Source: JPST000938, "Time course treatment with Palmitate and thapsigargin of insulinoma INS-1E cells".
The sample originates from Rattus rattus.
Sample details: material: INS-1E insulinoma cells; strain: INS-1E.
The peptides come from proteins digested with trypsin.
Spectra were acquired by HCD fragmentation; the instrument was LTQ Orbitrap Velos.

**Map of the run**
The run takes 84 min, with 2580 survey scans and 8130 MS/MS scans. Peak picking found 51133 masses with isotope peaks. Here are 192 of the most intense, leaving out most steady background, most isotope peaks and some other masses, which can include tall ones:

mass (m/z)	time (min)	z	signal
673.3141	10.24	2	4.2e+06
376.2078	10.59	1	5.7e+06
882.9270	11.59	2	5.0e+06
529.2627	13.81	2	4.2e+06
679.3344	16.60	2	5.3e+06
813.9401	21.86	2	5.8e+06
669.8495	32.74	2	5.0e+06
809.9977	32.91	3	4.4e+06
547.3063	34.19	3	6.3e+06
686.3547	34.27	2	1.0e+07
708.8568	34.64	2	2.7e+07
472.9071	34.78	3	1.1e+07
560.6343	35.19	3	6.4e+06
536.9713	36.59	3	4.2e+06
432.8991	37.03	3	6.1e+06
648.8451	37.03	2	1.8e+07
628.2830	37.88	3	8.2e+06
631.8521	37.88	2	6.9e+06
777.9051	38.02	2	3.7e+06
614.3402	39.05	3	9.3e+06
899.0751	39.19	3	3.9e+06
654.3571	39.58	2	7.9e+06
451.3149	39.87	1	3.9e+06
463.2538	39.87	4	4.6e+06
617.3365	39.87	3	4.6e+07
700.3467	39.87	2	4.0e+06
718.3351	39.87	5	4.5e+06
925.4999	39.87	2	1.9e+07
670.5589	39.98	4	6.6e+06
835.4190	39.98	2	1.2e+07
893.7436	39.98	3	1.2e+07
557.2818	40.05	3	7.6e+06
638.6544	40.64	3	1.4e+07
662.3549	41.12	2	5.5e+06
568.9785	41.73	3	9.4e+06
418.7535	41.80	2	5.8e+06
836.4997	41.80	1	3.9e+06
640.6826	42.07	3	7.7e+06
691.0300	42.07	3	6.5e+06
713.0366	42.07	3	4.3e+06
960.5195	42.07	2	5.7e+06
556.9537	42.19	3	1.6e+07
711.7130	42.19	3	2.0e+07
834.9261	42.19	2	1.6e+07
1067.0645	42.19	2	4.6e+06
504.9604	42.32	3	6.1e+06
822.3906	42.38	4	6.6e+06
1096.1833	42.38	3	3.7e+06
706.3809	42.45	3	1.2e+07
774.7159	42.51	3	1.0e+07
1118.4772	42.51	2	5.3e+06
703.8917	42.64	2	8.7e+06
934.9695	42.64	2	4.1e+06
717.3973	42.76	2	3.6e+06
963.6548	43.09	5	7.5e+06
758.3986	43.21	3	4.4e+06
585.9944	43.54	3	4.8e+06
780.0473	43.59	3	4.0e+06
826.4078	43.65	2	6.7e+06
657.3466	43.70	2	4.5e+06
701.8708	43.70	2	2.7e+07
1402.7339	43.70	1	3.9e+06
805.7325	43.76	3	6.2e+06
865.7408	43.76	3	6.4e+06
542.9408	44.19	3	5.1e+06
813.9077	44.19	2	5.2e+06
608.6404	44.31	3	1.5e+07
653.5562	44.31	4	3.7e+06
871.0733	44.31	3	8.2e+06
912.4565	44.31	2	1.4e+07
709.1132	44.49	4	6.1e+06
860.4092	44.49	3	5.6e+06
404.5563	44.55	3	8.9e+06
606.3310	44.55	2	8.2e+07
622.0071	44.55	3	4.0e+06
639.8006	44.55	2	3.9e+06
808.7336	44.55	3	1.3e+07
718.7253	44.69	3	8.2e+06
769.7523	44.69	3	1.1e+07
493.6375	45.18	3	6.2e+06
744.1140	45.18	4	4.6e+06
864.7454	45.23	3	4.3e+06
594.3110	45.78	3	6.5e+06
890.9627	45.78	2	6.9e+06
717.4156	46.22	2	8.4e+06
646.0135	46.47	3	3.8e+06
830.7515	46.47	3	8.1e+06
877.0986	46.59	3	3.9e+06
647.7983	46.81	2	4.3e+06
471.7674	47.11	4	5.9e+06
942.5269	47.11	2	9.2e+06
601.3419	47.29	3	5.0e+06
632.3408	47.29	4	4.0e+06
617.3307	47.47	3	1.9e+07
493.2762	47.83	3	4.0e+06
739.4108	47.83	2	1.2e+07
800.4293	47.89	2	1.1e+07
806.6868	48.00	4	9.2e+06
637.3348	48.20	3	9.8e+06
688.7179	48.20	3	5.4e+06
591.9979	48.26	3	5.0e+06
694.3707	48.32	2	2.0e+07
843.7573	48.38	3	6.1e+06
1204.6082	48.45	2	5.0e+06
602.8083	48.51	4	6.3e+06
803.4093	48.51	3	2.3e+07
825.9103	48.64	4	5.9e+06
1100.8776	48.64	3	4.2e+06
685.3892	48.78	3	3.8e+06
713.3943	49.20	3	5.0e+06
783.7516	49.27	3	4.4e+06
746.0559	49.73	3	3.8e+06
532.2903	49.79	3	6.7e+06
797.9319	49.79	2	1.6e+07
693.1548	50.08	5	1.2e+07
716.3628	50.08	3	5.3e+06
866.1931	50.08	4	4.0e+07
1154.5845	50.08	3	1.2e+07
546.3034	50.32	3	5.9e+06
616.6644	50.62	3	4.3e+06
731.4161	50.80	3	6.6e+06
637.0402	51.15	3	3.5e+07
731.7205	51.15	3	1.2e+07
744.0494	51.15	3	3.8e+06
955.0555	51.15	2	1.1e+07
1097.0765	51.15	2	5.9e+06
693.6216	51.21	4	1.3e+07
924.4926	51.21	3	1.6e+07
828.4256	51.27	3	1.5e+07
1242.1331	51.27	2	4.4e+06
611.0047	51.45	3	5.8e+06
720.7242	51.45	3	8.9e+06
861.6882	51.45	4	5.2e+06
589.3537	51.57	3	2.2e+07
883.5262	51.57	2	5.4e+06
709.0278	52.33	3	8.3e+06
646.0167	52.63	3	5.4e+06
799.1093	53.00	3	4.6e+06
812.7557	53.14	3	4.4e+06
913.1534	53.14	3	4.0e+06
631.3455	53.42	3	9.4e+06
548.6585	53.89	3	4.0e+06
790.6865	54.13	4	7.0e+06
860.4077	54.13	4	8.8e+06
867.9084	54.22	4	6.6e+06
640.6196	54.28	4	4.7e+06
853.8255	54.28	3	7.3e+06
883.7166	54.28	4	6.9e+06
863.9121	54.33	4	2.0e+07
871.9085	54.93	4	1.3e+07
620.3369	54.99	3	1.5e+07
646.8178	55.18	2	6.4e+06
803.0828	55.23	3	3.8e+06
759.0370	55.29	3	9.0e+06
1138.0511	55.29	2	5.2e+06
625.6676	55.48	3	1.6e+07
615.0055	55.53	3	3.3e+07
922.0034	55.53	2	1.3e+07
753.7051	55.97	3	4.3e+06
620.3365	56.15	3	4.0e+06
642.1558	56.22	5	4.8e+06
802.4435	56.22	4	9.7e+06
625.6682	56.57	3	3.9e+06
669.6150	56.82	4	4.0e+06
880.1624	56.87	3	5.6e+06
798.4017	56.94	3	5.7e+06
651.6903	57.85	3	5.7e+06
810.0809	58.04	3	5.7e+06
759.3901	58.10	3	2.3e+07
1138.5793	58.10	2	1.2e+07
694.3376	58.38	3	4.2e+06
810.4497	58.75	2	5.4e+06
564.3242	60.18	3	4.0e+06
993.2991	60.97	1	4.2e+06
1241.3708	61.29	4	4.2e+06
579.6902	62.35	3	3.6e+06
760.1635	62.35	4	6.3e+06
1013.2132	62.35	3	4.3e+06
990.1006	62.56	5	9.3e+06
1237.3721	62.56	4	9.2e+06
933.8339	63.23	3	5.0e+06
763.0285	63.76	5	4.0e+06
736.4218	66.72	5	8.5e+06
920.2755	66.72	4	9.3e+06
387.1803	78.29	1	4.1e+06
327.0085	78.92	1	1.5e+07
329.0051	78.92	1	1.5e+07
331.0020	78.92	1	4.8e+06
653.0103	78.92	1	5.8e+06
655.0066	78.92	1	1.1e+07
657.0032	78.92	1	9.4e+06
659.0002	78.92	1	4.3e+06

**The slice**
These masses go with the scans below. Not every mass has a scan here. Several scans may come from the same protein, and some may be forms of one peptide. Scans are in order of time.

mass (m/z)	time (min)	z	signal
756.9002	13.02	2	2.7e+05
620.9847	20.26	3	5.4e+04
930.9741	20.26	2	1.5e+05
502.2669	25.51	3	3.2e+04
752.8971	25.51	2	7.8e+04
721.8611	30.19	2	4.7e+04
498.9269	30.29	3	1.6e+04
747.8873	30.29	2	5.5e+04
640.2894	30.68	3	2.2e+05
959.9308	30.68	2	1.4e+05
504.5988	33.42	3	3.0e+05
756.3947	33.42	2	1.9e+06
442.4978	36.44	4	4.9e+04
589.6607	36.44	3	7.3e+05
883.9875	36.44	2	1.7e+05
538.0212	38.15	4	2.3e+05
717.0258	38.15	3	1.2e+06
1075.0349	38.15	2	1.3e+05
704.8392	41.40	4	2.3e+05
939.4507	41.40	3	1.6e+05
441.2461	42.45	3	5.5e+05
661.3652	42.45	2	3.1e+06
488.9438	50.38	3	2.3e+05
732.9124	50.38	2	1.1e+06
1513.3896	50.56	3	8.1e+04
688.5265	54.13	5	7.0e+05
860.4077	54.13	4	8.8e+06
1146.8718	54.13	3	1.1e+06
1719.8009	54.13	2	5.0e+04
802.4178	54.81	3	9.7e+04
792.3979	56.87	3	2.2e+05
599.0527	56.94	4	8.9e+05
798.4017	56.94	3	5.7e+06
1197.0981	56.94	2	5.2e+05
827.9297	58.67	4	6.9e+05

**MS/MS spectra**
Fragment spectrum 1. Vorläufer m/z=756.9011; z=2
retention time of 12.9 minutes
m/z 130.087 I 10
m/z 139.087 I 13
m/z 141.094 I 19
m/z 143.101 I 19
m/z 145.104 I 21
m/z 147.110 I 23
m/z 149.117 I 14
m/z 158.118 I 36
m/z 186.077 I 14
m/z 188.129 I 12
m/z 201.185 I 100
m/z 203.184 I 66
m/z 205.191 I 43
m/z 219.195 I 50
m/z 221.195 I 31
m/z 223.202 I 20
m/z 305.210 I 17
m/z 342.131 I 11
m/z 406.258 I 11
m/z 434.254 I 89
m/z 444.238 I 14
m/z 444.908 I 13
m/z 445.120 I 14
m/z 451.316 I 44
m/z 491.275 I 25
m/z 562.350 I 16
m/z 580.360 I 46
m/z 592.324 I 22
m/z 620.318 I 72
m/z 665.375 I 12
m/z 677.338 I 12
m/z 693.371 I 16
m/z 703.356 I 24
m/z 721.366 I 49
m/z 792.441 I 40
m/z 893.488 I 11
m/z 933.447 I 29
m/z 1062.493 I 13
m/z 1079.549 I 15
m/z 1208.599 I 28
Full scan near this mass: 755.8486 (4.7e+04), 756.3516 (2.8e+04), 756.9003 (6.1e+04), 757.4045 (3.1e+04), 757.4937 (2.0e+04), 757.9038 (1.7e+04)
Top hit: (itraq8)-EGETPDEK(itraq8)
Match probability: 99%
Not ruled out: n/a
Marked peaks: cleaved tag 305.210, internal-PDE 342.131, a1 406.258, b1 434.254, y1 451.316, b2 491.275, y2-H2O 562.350, y2 580.360, a3 592.324, b3 620.318, a4 693.371, b4-H2O 703.356, b4 721.366, y4 792.441, y5 893.488, b6 933.447, b7 1062.493, y7 1079.549

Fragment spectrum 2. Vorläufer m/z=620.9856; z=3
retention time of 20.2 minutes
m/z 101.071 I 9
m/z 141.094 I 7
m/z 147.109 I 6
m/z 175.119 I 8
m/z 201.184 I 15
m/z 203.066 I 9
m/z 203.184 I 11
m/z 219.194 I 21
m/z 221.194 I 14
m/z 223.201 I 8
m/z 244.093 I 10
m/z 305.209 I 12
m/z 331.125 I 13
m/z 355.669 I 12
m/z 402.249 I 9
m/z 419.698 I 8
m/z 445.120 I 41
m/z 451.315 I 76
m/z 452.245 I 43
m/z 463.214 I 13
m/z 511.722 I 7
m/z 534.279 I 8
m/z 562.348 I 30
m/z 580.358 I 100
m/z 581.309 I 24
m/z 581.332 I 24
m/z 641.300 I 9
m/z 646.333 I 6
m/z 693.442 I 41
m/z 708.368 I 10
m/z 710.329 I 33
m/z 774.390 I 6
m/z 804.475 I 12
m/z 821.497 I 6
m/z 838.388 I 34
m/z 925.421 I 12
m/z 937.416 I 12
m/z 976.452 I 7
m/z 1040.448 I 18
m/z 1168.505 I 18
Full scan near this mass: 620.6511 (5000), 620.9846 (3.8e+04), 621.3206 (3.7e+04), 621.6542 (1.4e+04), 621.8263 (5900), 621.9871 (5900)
Top hit: (itraq8)-M(ox)EEQSDQLEK(itraq8)
Match probability: 99%
Not ruled out: n/a
Marked peaks: immonium Q 101.071, internal-SD 203.066, internal-DQ 244.093, cleaved tag 305.209, internal-QSD 331.125, y4-H2O++ 402.249, y1 451.315, b1 452.245, y2-H2O 562.348, y2 580.358, b3-CH4SO 646.333, y3 693.442, b3 710.329, b4-CH4SO 774.390, y4-NH3 804.475, y4 821.497, b4 838.388, b5 925.421, b6-CH4SO 976.452, b6 1040.448, b7 1168.505

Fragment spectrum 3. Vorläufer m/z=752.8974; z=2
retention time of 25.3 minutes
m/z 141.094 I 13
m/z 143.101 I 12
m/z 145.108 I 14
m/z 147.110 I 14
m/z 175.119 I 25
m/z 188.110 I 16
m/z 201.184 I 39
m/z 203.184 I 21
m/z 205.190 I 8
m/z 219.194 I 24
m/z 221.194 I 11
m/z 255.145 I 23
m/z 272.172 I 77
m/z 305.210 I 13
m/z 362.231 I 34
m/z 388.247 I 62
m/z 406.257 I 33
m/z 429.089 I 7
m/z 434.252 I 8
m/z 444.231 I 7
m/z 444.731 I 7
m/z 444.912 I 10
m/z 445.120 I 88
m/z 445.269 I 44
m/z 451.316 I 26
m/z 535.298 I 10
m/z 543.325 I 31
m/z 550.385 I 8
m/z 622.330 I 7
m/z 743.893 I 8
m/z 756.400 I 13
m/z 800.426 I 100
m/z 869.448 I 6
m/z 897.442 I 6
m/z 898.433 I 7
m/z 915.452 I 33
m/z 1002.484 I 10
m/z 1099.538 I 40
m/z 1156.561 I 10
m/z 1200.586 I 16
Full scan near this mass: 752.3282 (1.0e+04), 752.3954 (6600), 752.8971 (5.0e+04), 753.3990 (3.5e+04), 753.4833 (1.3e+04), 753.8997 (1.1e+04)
Top hit: (itraq8)-TPSN(deam)GAEGLTPR
Match probability: 98%
Not ruled out: n/a
Marked peaks: y1 175.119, y2-NH3 255.145, y2 272.172, cleaved tag 305.210, b1 406.257, y5 543.325, parent-H2O++ 743.893, y8 800.426, y9-H2O 897.442, y9-NH3 898.433, y9 915.452, y10 1002.484, y11 1099.538

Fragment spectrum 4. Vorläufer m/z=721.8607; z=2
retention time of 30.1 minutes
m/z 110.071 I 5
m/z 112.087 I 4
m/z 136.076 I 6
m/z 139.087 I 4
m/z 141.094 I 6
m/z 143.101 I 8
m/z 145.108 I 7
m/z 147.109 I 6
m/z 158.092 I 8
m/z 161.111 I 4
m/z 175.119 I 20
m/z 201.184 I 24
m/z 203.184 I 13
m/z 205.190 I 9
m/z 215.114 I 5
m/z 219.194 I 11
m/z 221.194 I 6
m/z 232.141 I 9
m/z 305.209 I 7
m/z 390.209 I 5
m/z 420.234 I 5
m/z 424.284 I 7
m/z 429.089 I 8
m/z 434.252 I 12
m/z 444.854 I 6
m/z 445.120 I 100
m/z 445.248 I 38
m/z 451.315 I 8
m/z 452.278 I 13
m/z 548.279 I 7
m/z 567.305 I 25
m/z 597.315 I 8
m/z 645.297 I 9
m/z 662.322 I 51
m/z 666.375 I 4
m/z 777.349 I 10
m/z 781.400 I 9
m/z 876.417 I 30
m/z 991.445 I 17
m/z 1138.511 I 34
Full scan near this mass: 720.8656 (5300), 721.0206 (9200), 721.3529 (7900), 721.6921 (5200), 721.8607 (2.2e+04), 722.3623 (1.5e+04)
Top hit: (itraq8)-FDVDNGTSAGR
Match probability: 99%
Not ruled out: n/a
Marked peaks: immonium R-NH3 112.087, y1-NH3 158.092, y1 175.119, y2-NH3 215.114, y2 232.141, cleaved tag 305.209, y4 390.209, a1 424.284, b1 452.278, y6 548.279, b2 567.305, y7-NH3 645.297, y7 662.322, b3 666.375, y8 777.349, b4 781.400, y9 876.417, y10 991.445

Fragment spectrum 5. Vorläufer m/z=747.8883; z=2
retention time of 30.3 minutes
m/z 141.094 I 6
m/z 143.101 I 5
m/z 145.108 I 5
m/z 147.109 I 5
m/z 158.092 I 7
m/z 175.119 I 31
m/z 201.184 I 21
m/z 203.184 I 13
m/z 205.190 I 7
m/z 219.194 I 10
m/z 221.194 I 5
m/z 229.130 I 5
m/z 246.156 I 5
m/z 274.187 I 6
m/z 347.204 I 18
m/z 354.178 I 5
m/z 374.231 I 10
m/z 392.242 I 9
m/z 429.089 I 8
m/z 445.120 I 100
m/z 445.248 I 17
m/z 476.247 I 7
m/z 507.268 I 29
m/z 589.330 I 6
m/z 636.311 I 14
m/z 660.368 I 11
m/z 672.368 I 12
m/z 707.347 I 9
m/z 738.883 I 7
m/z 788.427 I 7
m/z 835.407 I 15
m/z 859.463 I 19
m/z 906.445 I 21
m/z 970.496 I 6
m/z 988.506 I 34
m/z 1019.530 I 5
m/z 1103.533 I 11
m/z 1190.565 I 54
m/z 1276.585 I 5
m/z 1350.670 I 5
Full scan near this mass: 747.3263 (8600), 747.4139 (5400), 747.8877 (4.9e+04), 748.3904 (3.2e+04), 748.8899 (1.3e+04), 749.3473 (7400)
Top hit: (itraq8)-SN(deam)EAQAIETAR
Match probability: 99%
Not ruled out: n/a
Marked peaks: y1-NH3 158.092, y1 175.119, y2-NH3 229.130, y2 246.156, y3 347.204, b1 392.242, y4 476.247, b2 507.268, y5 589.330, b3 636.311, y6 660.368, b4 707.347, parent-H2O++ 738.883, y7 788.427, b5 835.407, y8 859.463, b6 906.445, y9-H2O 970.496, y9 988.506, b7 1019.530, y10 1103.533

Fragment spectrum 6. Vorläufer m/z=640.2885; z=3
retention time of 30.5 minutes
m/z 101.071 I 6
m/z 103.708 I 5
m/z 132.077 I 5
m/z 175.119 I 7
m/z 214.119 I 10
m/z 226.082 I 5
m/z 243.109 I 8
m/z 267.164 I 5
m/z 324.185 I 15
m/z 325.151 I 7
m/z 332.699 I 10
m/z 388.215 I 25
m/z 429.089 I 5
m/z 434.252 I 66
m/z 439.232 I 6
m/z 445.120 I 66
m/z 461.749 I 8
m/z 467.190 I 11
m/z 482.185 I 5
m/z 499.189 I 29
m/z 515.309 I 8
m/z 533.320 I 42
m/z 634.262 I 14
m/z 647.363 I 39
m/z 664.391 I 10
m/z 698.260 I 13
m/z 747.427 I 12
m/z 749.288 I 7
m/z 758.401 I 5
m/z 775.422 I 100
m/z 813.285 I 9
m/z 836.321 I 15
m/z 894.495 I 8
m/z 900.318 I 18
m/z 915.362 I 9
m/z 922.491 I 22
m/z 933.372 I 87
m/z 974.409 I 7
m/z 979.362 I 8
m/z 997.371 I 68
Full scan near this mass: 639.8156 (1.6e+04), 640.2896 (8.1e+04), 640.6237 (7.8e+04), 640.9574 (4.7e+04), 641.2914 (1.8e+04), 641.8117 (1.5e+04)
Top hit: (itraq8)-EVNQFPSDSEC(cam)M(ox)R
Match probability: 99%
Not ruled out: n/a
Marked peaks: immonium Q 101.071, y1 175.119, internal-VN 214.119, internal-NQ 243.109, b1 434.252, y8-CH4SO++ 467.190, y3 482.185, y8++ 499.189, b2-H2O 515.309, b2 533.320, y5-CH4SO 634.262, b3 647.363, y5 698.260, a4 747.427, y6-CH4SO 749.288, b4-NH3 758.401, b4 775.422, y6 813.285, y7-CH4SO 836.321, a5 894.495, y7 900.318, b5 922.491, y8-CH4SO 933.372, y8-H2O 979.362, y8 997.371

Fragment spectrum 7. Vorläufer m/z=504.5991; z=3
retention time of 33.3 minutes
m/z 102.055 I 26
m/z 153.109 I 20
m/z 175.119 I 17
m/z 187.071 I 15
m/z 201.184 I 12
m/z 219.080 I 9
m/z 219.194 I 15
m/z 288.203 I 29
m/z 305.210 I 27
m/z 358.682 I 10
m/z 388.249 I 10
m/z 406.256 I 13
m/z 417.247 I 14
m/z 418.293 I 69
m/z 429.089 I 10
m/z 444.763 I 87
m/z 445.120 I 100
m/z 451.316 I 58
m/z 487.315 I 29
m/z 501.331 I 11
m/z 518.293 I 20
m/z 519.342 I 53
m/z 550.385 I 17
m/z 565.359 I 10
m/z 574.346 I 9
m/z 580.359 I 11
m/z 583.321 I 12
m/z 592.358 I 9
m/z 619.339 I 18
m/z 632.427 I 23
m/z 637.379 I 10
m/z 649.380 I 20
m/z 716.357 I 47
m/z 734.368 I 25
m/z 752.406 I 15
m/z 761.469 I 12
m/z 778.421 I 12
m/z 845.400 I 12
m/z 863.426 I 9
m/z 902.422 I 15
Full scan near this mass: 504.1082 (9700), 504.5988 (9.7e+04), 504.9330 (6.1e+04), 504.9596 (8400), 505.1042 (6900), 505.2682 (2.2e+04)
Top hit: (itraq8)-LSSGEDTTELR
Match probability: 99%
Not ruled out: n/a
Marked peaks: immonium E 102.055, y1 175.119, y2 288.203, cleaved tag 305.210, y6-H2O++ 358.682, y3 417.247, b1 418.293, b2-H2O 487.315, y4 518.293, b3-H2O 574.346, b3 592.358, y5 619.339, b4 649.380, y6-H2O 716.357, y6 734.368, b5 778.421, y7-H2O 845.400, y8-H2O 902.422

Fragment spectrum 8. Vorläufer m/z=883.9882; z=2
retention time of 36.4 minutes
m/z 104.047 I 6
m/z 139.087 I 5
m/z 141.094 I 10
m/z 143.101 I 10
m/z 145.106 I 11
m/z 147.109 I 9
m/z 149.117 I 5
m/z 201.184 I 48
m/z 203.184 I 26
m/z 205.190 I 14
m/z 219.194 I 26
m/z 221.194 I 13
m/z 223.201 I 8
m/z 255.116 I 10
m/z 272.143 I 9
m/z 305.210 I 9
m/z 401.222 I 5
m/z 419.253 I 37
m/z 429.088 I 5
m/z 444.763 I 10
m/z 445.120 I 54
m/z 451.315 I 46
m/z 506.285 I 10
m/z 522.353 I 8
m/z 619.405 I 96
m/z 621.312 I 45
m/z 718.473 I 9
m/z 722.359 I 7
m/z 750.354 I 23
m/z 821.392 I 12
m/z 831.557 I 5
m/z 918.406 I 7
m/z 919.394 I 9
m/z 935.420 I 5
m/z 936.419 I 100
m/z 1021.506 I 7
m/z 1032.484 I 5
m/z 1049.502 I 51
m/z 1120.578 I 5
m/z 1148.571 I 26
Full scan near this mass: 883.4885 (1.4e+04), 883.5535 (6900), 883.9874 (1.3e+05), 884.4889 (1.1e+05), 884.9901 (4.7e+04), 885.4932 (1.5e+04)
Top hit: (itraq8)-NSDEADLVPAK(itraq8)
Match probability: 99%
Not ruled out: n/a
Marked peaks: cleaved tag 305.210, b1 419.253, y1 451.315, b2 506.285, y2 522.353, y3 619.405, b3 621.312, y4 718.473, a4 722.359, b4 750.354, b5 821.392, y5 831.557, b6-H2O 918.406, b6-NH3 919.394, b6 936.419, a7 1021.506, b7-NH3 1032.484, b7 1049.502, a8 1120.578, b8 1148.571

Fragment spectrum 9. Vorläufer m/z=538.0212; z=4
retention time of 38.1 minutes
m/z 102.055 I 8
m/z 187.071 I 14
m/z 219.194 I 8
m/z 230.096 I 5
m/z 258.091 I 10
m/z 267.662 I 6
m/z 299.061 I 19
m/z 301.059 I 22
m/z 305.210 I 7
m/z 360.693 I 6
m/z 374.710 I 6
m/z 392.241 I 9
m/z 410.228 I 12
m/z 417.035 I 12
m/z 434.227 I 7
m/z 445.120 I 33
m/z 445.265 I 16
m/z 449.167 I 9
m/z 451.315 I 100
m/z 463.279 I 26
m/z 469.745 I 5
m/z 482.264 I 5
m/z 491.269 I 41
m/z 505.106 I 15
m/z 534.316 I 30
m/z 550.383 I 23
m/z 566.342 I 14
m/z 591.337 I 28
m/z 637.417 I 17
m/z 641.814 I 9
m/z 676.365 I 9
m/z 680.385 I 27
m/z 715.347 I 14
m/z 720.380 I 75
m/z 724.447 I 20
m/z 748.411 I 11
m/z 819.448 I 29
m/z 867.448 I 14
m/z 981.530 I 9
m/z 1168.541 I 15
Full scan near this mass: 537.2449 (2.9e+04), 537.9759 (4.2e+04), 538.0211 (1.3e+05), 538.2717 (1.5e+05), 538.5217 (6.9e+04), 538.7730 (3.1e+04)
Top hit: (itraq8)-SAAGEFADDPC(cam)SSVK(itraq8)
Match probability: 99%
Not ruled out: n/a
Marked peaks: immonium E 102.055, internal-GE 187.071, internal-PC(cam)-CO 230.096, internal-PC(cam) 258.091, cleaved tag 305.210, b1 392.241, y5-NH3++ 434.227, b2-H2O 445.265, internal-FADD 449.167, y1 451.315, b2 463.279, y6-H2O++ 482.264, y6++ 491.269, b3 534.316, y2 550.383, b4 591.337, y3 637.417, y9++ 641.814, y10++ 715.347, b5 720.380, y4 724.447, b6 867.448, y6 981.530, b9 1168.541

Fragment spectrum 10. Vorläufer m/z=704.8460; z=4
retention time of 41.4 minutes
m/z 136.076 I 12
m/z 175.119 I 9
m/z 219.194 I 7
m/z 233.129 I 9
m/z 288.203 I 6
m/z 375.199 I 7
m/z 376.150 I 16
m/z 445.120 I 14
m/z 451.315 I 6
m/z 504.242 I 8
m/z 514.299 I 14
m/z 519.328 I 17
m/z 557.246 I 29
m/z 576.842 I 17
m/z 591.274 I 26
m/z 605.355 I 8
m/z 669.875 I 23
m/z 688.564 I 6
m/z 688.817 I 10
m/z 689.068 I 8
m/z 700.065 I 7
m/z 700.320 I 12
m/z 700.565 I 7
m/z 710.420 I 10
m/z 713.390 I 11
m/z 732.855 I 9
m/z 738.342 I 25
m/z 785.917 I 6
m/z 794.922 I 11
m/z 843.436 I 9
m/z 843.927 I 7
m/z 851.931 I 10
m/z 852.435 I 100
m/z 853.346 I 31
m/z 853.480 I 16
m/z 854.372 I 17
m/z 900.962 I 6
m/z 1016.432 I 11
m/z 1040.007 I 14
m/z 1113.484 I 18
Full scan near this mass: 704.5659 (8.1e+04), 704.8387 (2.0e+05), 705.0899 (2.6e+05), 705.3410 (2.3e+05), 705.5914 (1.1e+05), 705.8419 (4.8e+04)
Top hit: (itraq8)-TQAK(itraq8)DGESYDPYDFSEAER
Match probability: 90%
Not ruled out: n/a
Marked peaks: immonium Y 136.076, y1 175.119, y3 375.199, internal-YDP 376.150, y4 504.242, b4++ 519.328, y9++ 557.246, b5++ 576.842, y5 591.274, b3 605.355, b7++ 669.875, b8++ 713.390, y6 738.342, b9-H2O++ 785.917, b9++ 794.922, b10-H2O++ 843.436, b10-NH3++ 843.927, b10++ 852.435, b11++ 900.962, y8 1016.432, b13++ 1040.007, y9 1113.484

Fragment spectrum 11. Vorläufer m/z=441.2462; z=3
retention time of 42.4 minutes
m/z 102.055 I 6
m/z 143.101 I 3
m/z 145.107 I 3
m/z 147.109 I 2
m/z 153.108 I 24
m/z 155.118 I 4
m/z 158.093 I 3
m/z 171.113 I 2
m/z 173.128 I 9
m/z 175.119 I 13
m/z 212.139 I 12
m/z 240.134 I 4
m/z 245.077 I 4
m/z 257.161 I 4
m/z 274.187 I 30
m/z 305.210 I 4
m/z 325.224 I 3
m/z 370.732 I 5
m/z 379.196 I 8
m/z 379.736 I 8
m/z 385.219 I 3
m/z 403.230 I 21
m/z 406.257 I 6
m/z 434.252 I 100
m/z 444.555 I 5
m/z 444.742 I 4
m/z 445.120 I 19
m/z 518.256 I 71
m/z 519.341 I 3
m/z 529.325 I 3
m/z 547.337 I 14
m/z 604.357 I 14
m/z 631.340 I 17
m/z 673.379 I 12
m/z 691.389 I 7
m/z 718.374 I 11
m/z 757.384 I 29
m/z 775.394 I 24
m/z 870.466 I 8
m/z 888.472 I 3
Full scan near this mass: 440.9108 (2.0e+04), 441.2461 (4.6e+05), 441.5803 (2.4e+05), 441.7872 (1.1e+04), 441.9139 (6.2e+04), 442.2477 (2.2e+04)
Top hit: (itraq8)-ELGSLDEVR
Match probability: 99%
Not ruled out: n/a
Marked peaks: immonium E 102.055, y1-NH3 158.093, internal-LG 171.113, y1 175.119, y6+++ 240.134, internal-DE 245.077, y2-NH3 257.161, y2 274.187, cleaved tag 305.210, y7-H2O++ 379.196, y3-H2O 385.219, y3 403.230, a1 406.257, b1 434.252, y8++ 444.742, y4 518.256, a2 519.341, b2-H2O 529.325, b2 547.337, b3 604.357, y5 631.340, b4-H2O 673.379, b4 691.389, y6 718.374, y7-H2O 757.384, y7 775.394, y8-H2O 870.466, y8 888.472

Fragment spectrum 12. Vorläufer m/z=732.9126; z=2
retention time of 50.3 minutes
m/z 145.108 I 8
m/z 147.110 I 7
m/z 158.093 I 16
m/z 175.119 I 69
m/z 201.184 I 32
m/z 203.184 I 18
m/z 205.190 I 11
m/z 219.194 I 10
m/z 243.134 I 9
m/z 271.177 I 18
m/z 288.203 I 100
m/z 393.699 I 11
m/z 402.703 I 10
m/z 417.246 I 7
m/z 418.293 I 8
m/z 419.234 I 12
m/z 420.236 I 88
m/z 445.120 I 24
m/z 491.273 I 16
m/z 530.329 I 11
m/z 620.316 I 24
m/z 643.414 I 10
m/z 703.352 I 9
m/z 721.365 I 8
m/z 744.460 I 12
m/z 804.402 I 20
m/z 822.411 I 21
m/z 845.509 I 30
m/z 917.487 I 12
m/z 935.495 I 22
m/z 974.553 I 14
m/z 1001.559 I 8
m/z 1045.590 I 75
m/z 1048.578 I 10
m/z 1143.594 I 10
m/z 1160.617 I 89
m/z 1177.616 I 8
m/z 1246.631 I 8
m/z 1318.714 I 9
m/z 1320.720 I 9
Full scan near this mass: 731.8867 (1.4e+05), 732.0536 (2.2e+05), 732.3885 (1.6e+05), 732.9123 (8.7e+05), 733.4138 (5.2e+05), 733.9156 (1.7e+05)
Top hit: (itraq8)-DAETTLLELR
Match probability: 99%
Not ruled out: n/a
Marked peaks: y1-NH3 158.093, y1 175.119, internal-LE 243.134, y2-NH3 271.177, y2 288.203, y3 417.246, b1 420.236, b2 491.273, y4 530.329, b3 620.316, y5 643.414, b4-H2O 703.352, b4 721.365, y6 744.460, b5-H2O 804.402, b5 822.411, y7 845.509, b6-H2O 917.487, b6 935.495, y8 974.553, y9 1045.590, b7 1048.578, b8 1177.616

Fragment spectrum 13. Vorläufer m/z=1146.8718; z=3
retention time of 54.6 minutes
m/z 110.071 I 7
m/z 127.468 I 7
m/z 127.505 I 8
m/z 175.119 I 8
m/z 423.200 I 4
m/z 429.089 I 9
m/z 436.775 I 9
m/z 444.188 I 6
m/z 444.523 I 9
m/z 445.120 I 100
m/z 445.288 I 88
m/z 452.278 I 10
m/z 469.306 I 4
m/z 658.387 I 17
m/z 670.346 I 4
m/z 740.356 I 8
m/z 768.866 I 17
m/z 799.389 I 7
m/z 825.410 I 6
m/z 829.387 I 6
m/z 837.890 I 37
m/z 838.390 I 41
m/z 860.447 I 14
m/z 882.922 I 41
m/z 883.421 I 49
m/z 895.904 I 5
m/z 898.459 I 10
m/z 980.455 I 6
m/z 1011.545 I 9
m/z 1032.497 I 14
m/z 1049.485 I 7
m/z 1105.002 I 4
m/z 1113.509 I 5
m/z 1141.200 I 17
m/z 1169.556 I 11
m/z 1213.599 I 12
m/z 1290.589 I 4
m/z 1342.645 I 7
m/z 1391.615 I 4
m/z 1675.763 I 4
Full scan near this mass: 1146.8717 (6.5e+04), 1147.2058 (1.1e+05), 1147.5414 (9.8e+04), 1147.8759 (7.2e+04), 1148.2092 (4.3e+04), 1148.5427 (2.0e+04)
Top hit: (itraq8)-FW(diox)EVISDEHGIDPTGSYHGDSDLQLER
Match probability: 90%
Not ruled out: n/a
Marked peaks: immonium H 110.071, y1 175.119, internal-HGID 423.200, b1 452.278, y5 658.387, b2 670.346, b9++ 740.356, b10++ 768.866, b3 799.389, b11++ 825.410, y15++ 837.890, y15++ iso1 838.390, y7 860.447, b12++ 882.922, b12++ iso1 883.421, b4 898.459, y18++ 980.455, b5 1011.545, y9 1032.497, y20-NH3++ 1105.002, y20++ 1113.509, parent-NH3+++ 1141.200, y10 1169.556, b7 1213.599, b8 1342.645

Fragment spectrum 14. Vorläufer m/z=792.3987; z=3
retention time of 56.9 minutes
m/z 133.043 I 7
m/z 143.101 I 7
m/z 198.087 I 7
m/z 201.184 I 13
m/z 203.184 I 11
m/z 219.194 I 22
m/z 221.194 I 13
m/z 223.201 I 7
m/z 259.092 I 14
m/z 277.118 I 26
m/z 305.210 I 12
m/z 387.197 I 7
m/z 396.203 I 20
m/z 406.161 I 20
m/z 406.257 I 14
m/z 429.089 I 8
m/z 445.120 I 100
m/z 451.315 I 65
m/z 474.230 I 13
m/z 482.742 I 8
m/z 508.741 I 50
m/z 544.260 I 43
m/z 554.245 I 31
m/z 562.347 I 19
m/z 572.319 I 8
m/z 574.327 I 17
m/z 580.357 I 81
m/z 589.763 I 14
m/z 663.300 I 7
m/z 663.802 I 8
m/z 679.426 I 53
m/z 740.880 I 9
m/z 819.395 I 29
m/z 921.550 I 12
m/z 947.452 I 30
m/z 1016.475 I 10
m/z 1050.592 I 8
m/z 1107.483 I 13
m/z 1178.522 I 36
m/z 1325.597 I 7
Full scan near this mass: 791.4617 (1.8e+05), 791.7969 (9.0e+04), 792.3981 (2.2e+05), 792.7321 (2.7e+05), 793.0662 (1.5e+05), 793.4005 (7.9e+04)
Top hit: (itraq8)-TC(cam)D(-h2o)GVQC(cam)AFEELVEK(itraq8)
Match probability: 85%
Not ruled out: (itraq8)-T(-h2o)C(cam)DGVQC(cam)AFEELVEK(itraq8) [5%]
Marked peaks, taking the likeliest candidate: immonium C(cam) 133.043, internal-EE 259.092, internal-FE 277.118, cleaved tag 305.210, internal-FEE 406.161, b1 406.257, y1 451.315, y2-H2O 562.347, y2 580.357, b3 663.300, y3 679.426, b5 819.395, y5 921.550, b6 947.452, y6 1050.592, b7 1107.483, b8 1178.522, b9 1325.597

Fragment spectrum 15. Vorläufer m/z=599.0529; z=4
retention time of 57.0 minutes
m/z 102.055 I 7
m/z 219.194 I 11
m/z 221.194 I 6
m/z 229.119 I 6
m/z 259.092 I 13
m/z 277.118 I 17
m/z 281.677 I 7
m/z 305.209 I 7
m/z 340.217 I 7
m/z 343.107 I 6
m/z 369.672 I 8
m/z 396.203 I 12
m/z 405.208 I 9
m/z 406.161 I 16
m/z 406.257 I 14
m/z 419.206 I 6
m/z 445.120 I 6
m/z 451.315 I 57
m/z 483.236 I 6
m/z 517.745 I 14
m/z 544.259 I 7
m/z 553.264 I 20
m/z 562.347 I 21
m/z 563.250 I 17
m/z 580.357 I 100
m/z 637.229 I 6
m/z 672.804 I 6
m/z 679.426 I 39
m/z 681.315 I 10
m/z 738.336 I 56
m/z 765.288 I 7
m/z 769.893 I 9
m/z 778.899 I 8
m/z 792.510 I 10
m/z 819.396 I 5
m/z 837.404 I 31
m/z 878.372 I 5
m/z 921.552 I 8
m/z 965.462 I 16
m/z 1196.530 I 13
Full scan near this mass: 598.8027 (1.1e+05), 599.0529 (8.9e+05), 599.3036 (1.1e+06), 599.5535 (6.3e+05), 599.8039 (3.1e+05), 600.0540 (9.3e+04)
Against scan 14, this peptide measures about 18.01 Da heavier. The peaks in common include scan 14's b1, y1, y2, y3 and y5. Moved by the same mass: scan 14's b3 to 681.315, b5 to 837.404, b6 to 965.462, b8 to 1196.530.
Top hit: (itraq8)-TC(cam)DGVQC(cam)AFEELVEK(itraq8)
Match probability: 99%
Not ruled out: n/a
Marked peaks: immonium E 102.055, internal-VE 229.119, internal-EE 259.092, internal-FE 277.118, y2-H2O++ 281.677, cleaved tag 305.209, y3++ 340.217, internal-FEE 406.161, b1 406.257, y1 451.315, y2-H2O 562.347, y2 580.357, y3 679.426, b3 681.315, b4 738.336, y10-H2O++ 769.893, y10++ 778.899, y4 792.510, b5-H2O 819.396, b5 837.404, y5 921.552, b6 965.462, b8 1196.530

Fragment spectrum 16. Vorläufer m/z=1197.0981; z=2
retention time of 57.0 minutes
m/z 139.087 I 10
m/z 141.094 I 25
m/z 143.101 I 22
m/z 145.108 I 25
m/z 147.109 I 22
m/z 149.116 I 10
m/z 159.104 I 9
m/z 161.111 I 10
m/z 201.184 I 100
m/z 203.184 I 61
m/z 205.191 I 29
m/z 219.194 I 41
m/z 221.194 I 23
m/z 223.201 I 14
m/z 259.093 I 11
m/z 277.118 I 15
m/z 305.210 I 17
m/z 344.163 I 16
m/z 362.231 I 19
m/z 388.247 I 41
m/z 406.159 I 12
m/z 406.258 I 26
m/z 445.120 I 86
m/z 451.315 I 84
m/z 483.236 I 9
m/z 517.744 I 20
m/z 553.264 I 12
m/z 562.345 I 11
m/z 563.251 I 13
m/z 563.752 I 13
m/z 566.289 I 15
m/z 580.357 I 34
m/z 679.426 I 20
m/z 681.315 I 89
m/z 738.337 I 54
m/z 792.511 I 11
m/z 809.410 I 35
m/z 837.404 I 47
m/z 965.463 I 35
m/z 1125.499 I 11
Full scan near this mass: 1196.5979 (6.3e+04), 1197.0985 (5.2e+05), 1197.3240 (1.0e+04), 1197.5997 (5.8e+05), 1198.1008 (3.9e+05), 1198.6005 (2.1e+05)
The same neutral mass as scan 15, in a different charge state and at about the same time. Shared peaks include that scan's b3, b4, b5, b6, y1, y2, y3 and y4.
Top hit: (itraq8)-TC(cam)DGVQC(cam)AFEELVEK(itraq8)
Match probability: 99%
Not ruled out: n/a
Marked peaks: cleaved tag 305.210, internal-FEE 406.159, b1 406.258, y1 451.315, y2-H2O 562.345, b2 566.289, y2 580.357, y3 679.426, b3 681.315, b4 738.337, y4 792.511, a5 809.410, b5 837.404, b6 965.463, b7 1125.499

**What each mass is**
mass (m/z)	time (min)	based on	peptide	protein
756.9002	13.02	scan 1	(itraq8)-EGETPDEK(itraq8)	Hyou1
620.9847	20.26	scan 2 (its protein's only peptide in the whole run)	(itraq8)-M(ox)EEQSDQLEK(itraq8)	Hip1r (rests on one peptide)
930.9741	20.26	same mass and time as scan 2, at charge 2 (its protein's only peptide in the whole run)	(itraq8)-M(ox)EEQSDQLEK(itraq8)	Hip1r (rests on one peptide)
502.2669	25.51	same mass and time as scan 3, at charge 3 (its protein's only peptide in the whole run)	(itraq8)-TPSN(deam)GAEGLTPR	Cdc5l (rests on one peptide)
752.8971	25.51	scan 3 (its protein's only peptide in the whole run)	(itraq8)-TPSN(deam)GAEGLTPR	Cdc5l (rests on one peptide)
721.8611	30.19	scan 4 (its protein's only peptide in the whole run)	(itraq8)-FDVDNGTSAGR	Pde4d (rests on one peptide)
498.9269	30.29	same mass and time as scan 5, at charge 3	(itraq8)-SN(deam)EAQAIETAR	Ube2n
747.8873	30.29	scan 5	(itraq8)-SN(deam)EAQAIETAR	Ube2n
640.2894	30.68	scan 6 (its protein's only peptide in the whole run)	(itraq8)-EVNQFPSDSEC(cam)M(ox)R	a variant or close relative of Ankhd1 (rests on one peptide)
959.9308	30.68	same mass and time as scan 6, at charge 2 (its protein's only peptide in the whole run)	(itraq8)-EVNQFPSDSEC(cam)M(ox)R	a variant or close relative of Ankhd1 (rests on one peptide)
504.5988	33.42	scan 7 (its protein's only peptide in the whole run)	(itraq8)-LSSGEDTTELR	Rbm27 (rests on one peptide)
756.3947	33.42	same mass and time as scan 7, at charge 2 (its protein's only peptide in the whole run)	(itraq8)-LSSGEDTTELR	Rbm27 (rests on one peptide)
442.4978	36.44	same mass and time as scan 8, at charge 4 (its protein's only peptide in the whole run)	(itraq8)-NSDEADLVPAK(itraq8)	Cbx1 (rests on one peptide)
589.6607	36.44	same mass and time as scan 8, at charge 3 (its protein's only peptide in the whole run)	(itraq8)-NSDEADLVPAK(itraq8)	Cbx1 (rests on one peptide)
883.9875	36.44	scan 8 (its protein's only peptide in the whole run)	(itraq8)-NSDEADLVPAK(itraq8)	Cbx1 (rests on one peptide)
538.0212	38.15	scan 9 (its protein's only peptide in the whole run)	(itraq8)-SAAGEFADDPC(cam)SSVK(itraq8)	Ctnna1 (rests on one peptide)
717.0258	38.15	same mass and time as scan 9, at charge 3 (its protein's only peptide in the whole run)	(itraq8)-SAAGEFADDPC(cam)SSVK(itraq8)	Ctnna1 (rests on one peptide)
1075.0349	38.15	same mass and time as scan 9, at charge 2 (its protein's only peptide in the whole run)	(itraq8)-SAAGEFADDPC(cam)SSVK(itraq8)	Ctnna1 (rests on one peptide)
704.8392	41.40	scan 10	(itraq8)-TQAK(itraq8)DGESYDPYDFSEAER	Mcm3
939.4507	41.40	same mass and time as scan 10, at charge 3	(itraq8)-TQAK(itraq8)DGESYDPYDFSEAER	Mcm3
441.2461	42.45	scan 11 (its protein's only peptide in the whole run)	(itraq8)-ELGSLDEVR	Blvra (rests on one peptide)
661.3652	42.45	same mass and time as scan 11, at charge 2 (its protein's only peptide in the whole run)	(itraq8)-ELGSLDEVR	Blvra (rests on one peptide)
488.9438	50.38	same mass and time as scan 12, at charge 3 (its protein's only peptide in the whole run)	(itraq8)-DAETTLLELR	Krt18 (or a close relative) (rests on one peptide)
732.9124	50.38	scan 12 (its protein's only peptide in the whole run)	(itraq8)-DAETTLLELR	Krt18 (or a close relative) (rests on one peptide)
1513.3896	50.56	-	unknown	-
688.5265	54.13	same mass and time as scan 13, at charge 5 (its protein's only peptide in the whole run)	(itraq8)-FW(diox)EVISDEHGIDPTGSYHGDSDLQLER	Tubb2b (or a close relative) (rests on one peptide)
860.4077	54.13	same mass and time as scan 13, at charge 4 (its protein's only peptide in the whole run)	(itraq8)-FW(diox)EVISDEHGIDPTGSYHGDSDLQLER	Tubb2b (or a close relative) (rests on one peptide)
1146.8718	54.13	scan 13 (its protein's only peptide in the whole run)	(itraq8)-FW(diox)EVISDEHGIDPTGSYHGDSDLQLER	Tubb2b (or a close relative) (rests on one peptide)
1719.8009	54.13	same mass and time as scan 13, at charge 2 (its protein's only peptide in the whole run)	(itraq8)-FW(diox)EVISDEHGIDPTGSYHGDSDLQLER	Tubb2b (or a close relative) (rests on one peptide)
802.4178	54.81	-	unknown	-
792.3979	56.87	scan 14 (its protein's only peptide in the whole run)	(itraq8)-TC(cam)D(-h2o)GVQC(cam)AFEELVEK(itraq8) (site uncertain)	Rab18 (rests on one peptide)
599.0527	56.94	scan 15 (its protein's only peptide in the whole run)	(itraq8)-TC(cam)DGVQC(cam)AFEELVEK(itraq8)	Rab18 (rests on one peptide)
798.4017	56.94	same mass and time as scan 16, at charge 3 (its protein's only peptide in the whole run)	(itraq8)-TC(cam)DGVQC(cam)AFEELVEK(itraq8)	Rab18 (rests on one peptide)
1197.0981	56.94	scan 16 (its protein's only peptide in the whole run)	(itraq8)-TC(cam)DGVQC(cam)AFEELVEK(itraq8)	Rab18 (rests on one peptide)
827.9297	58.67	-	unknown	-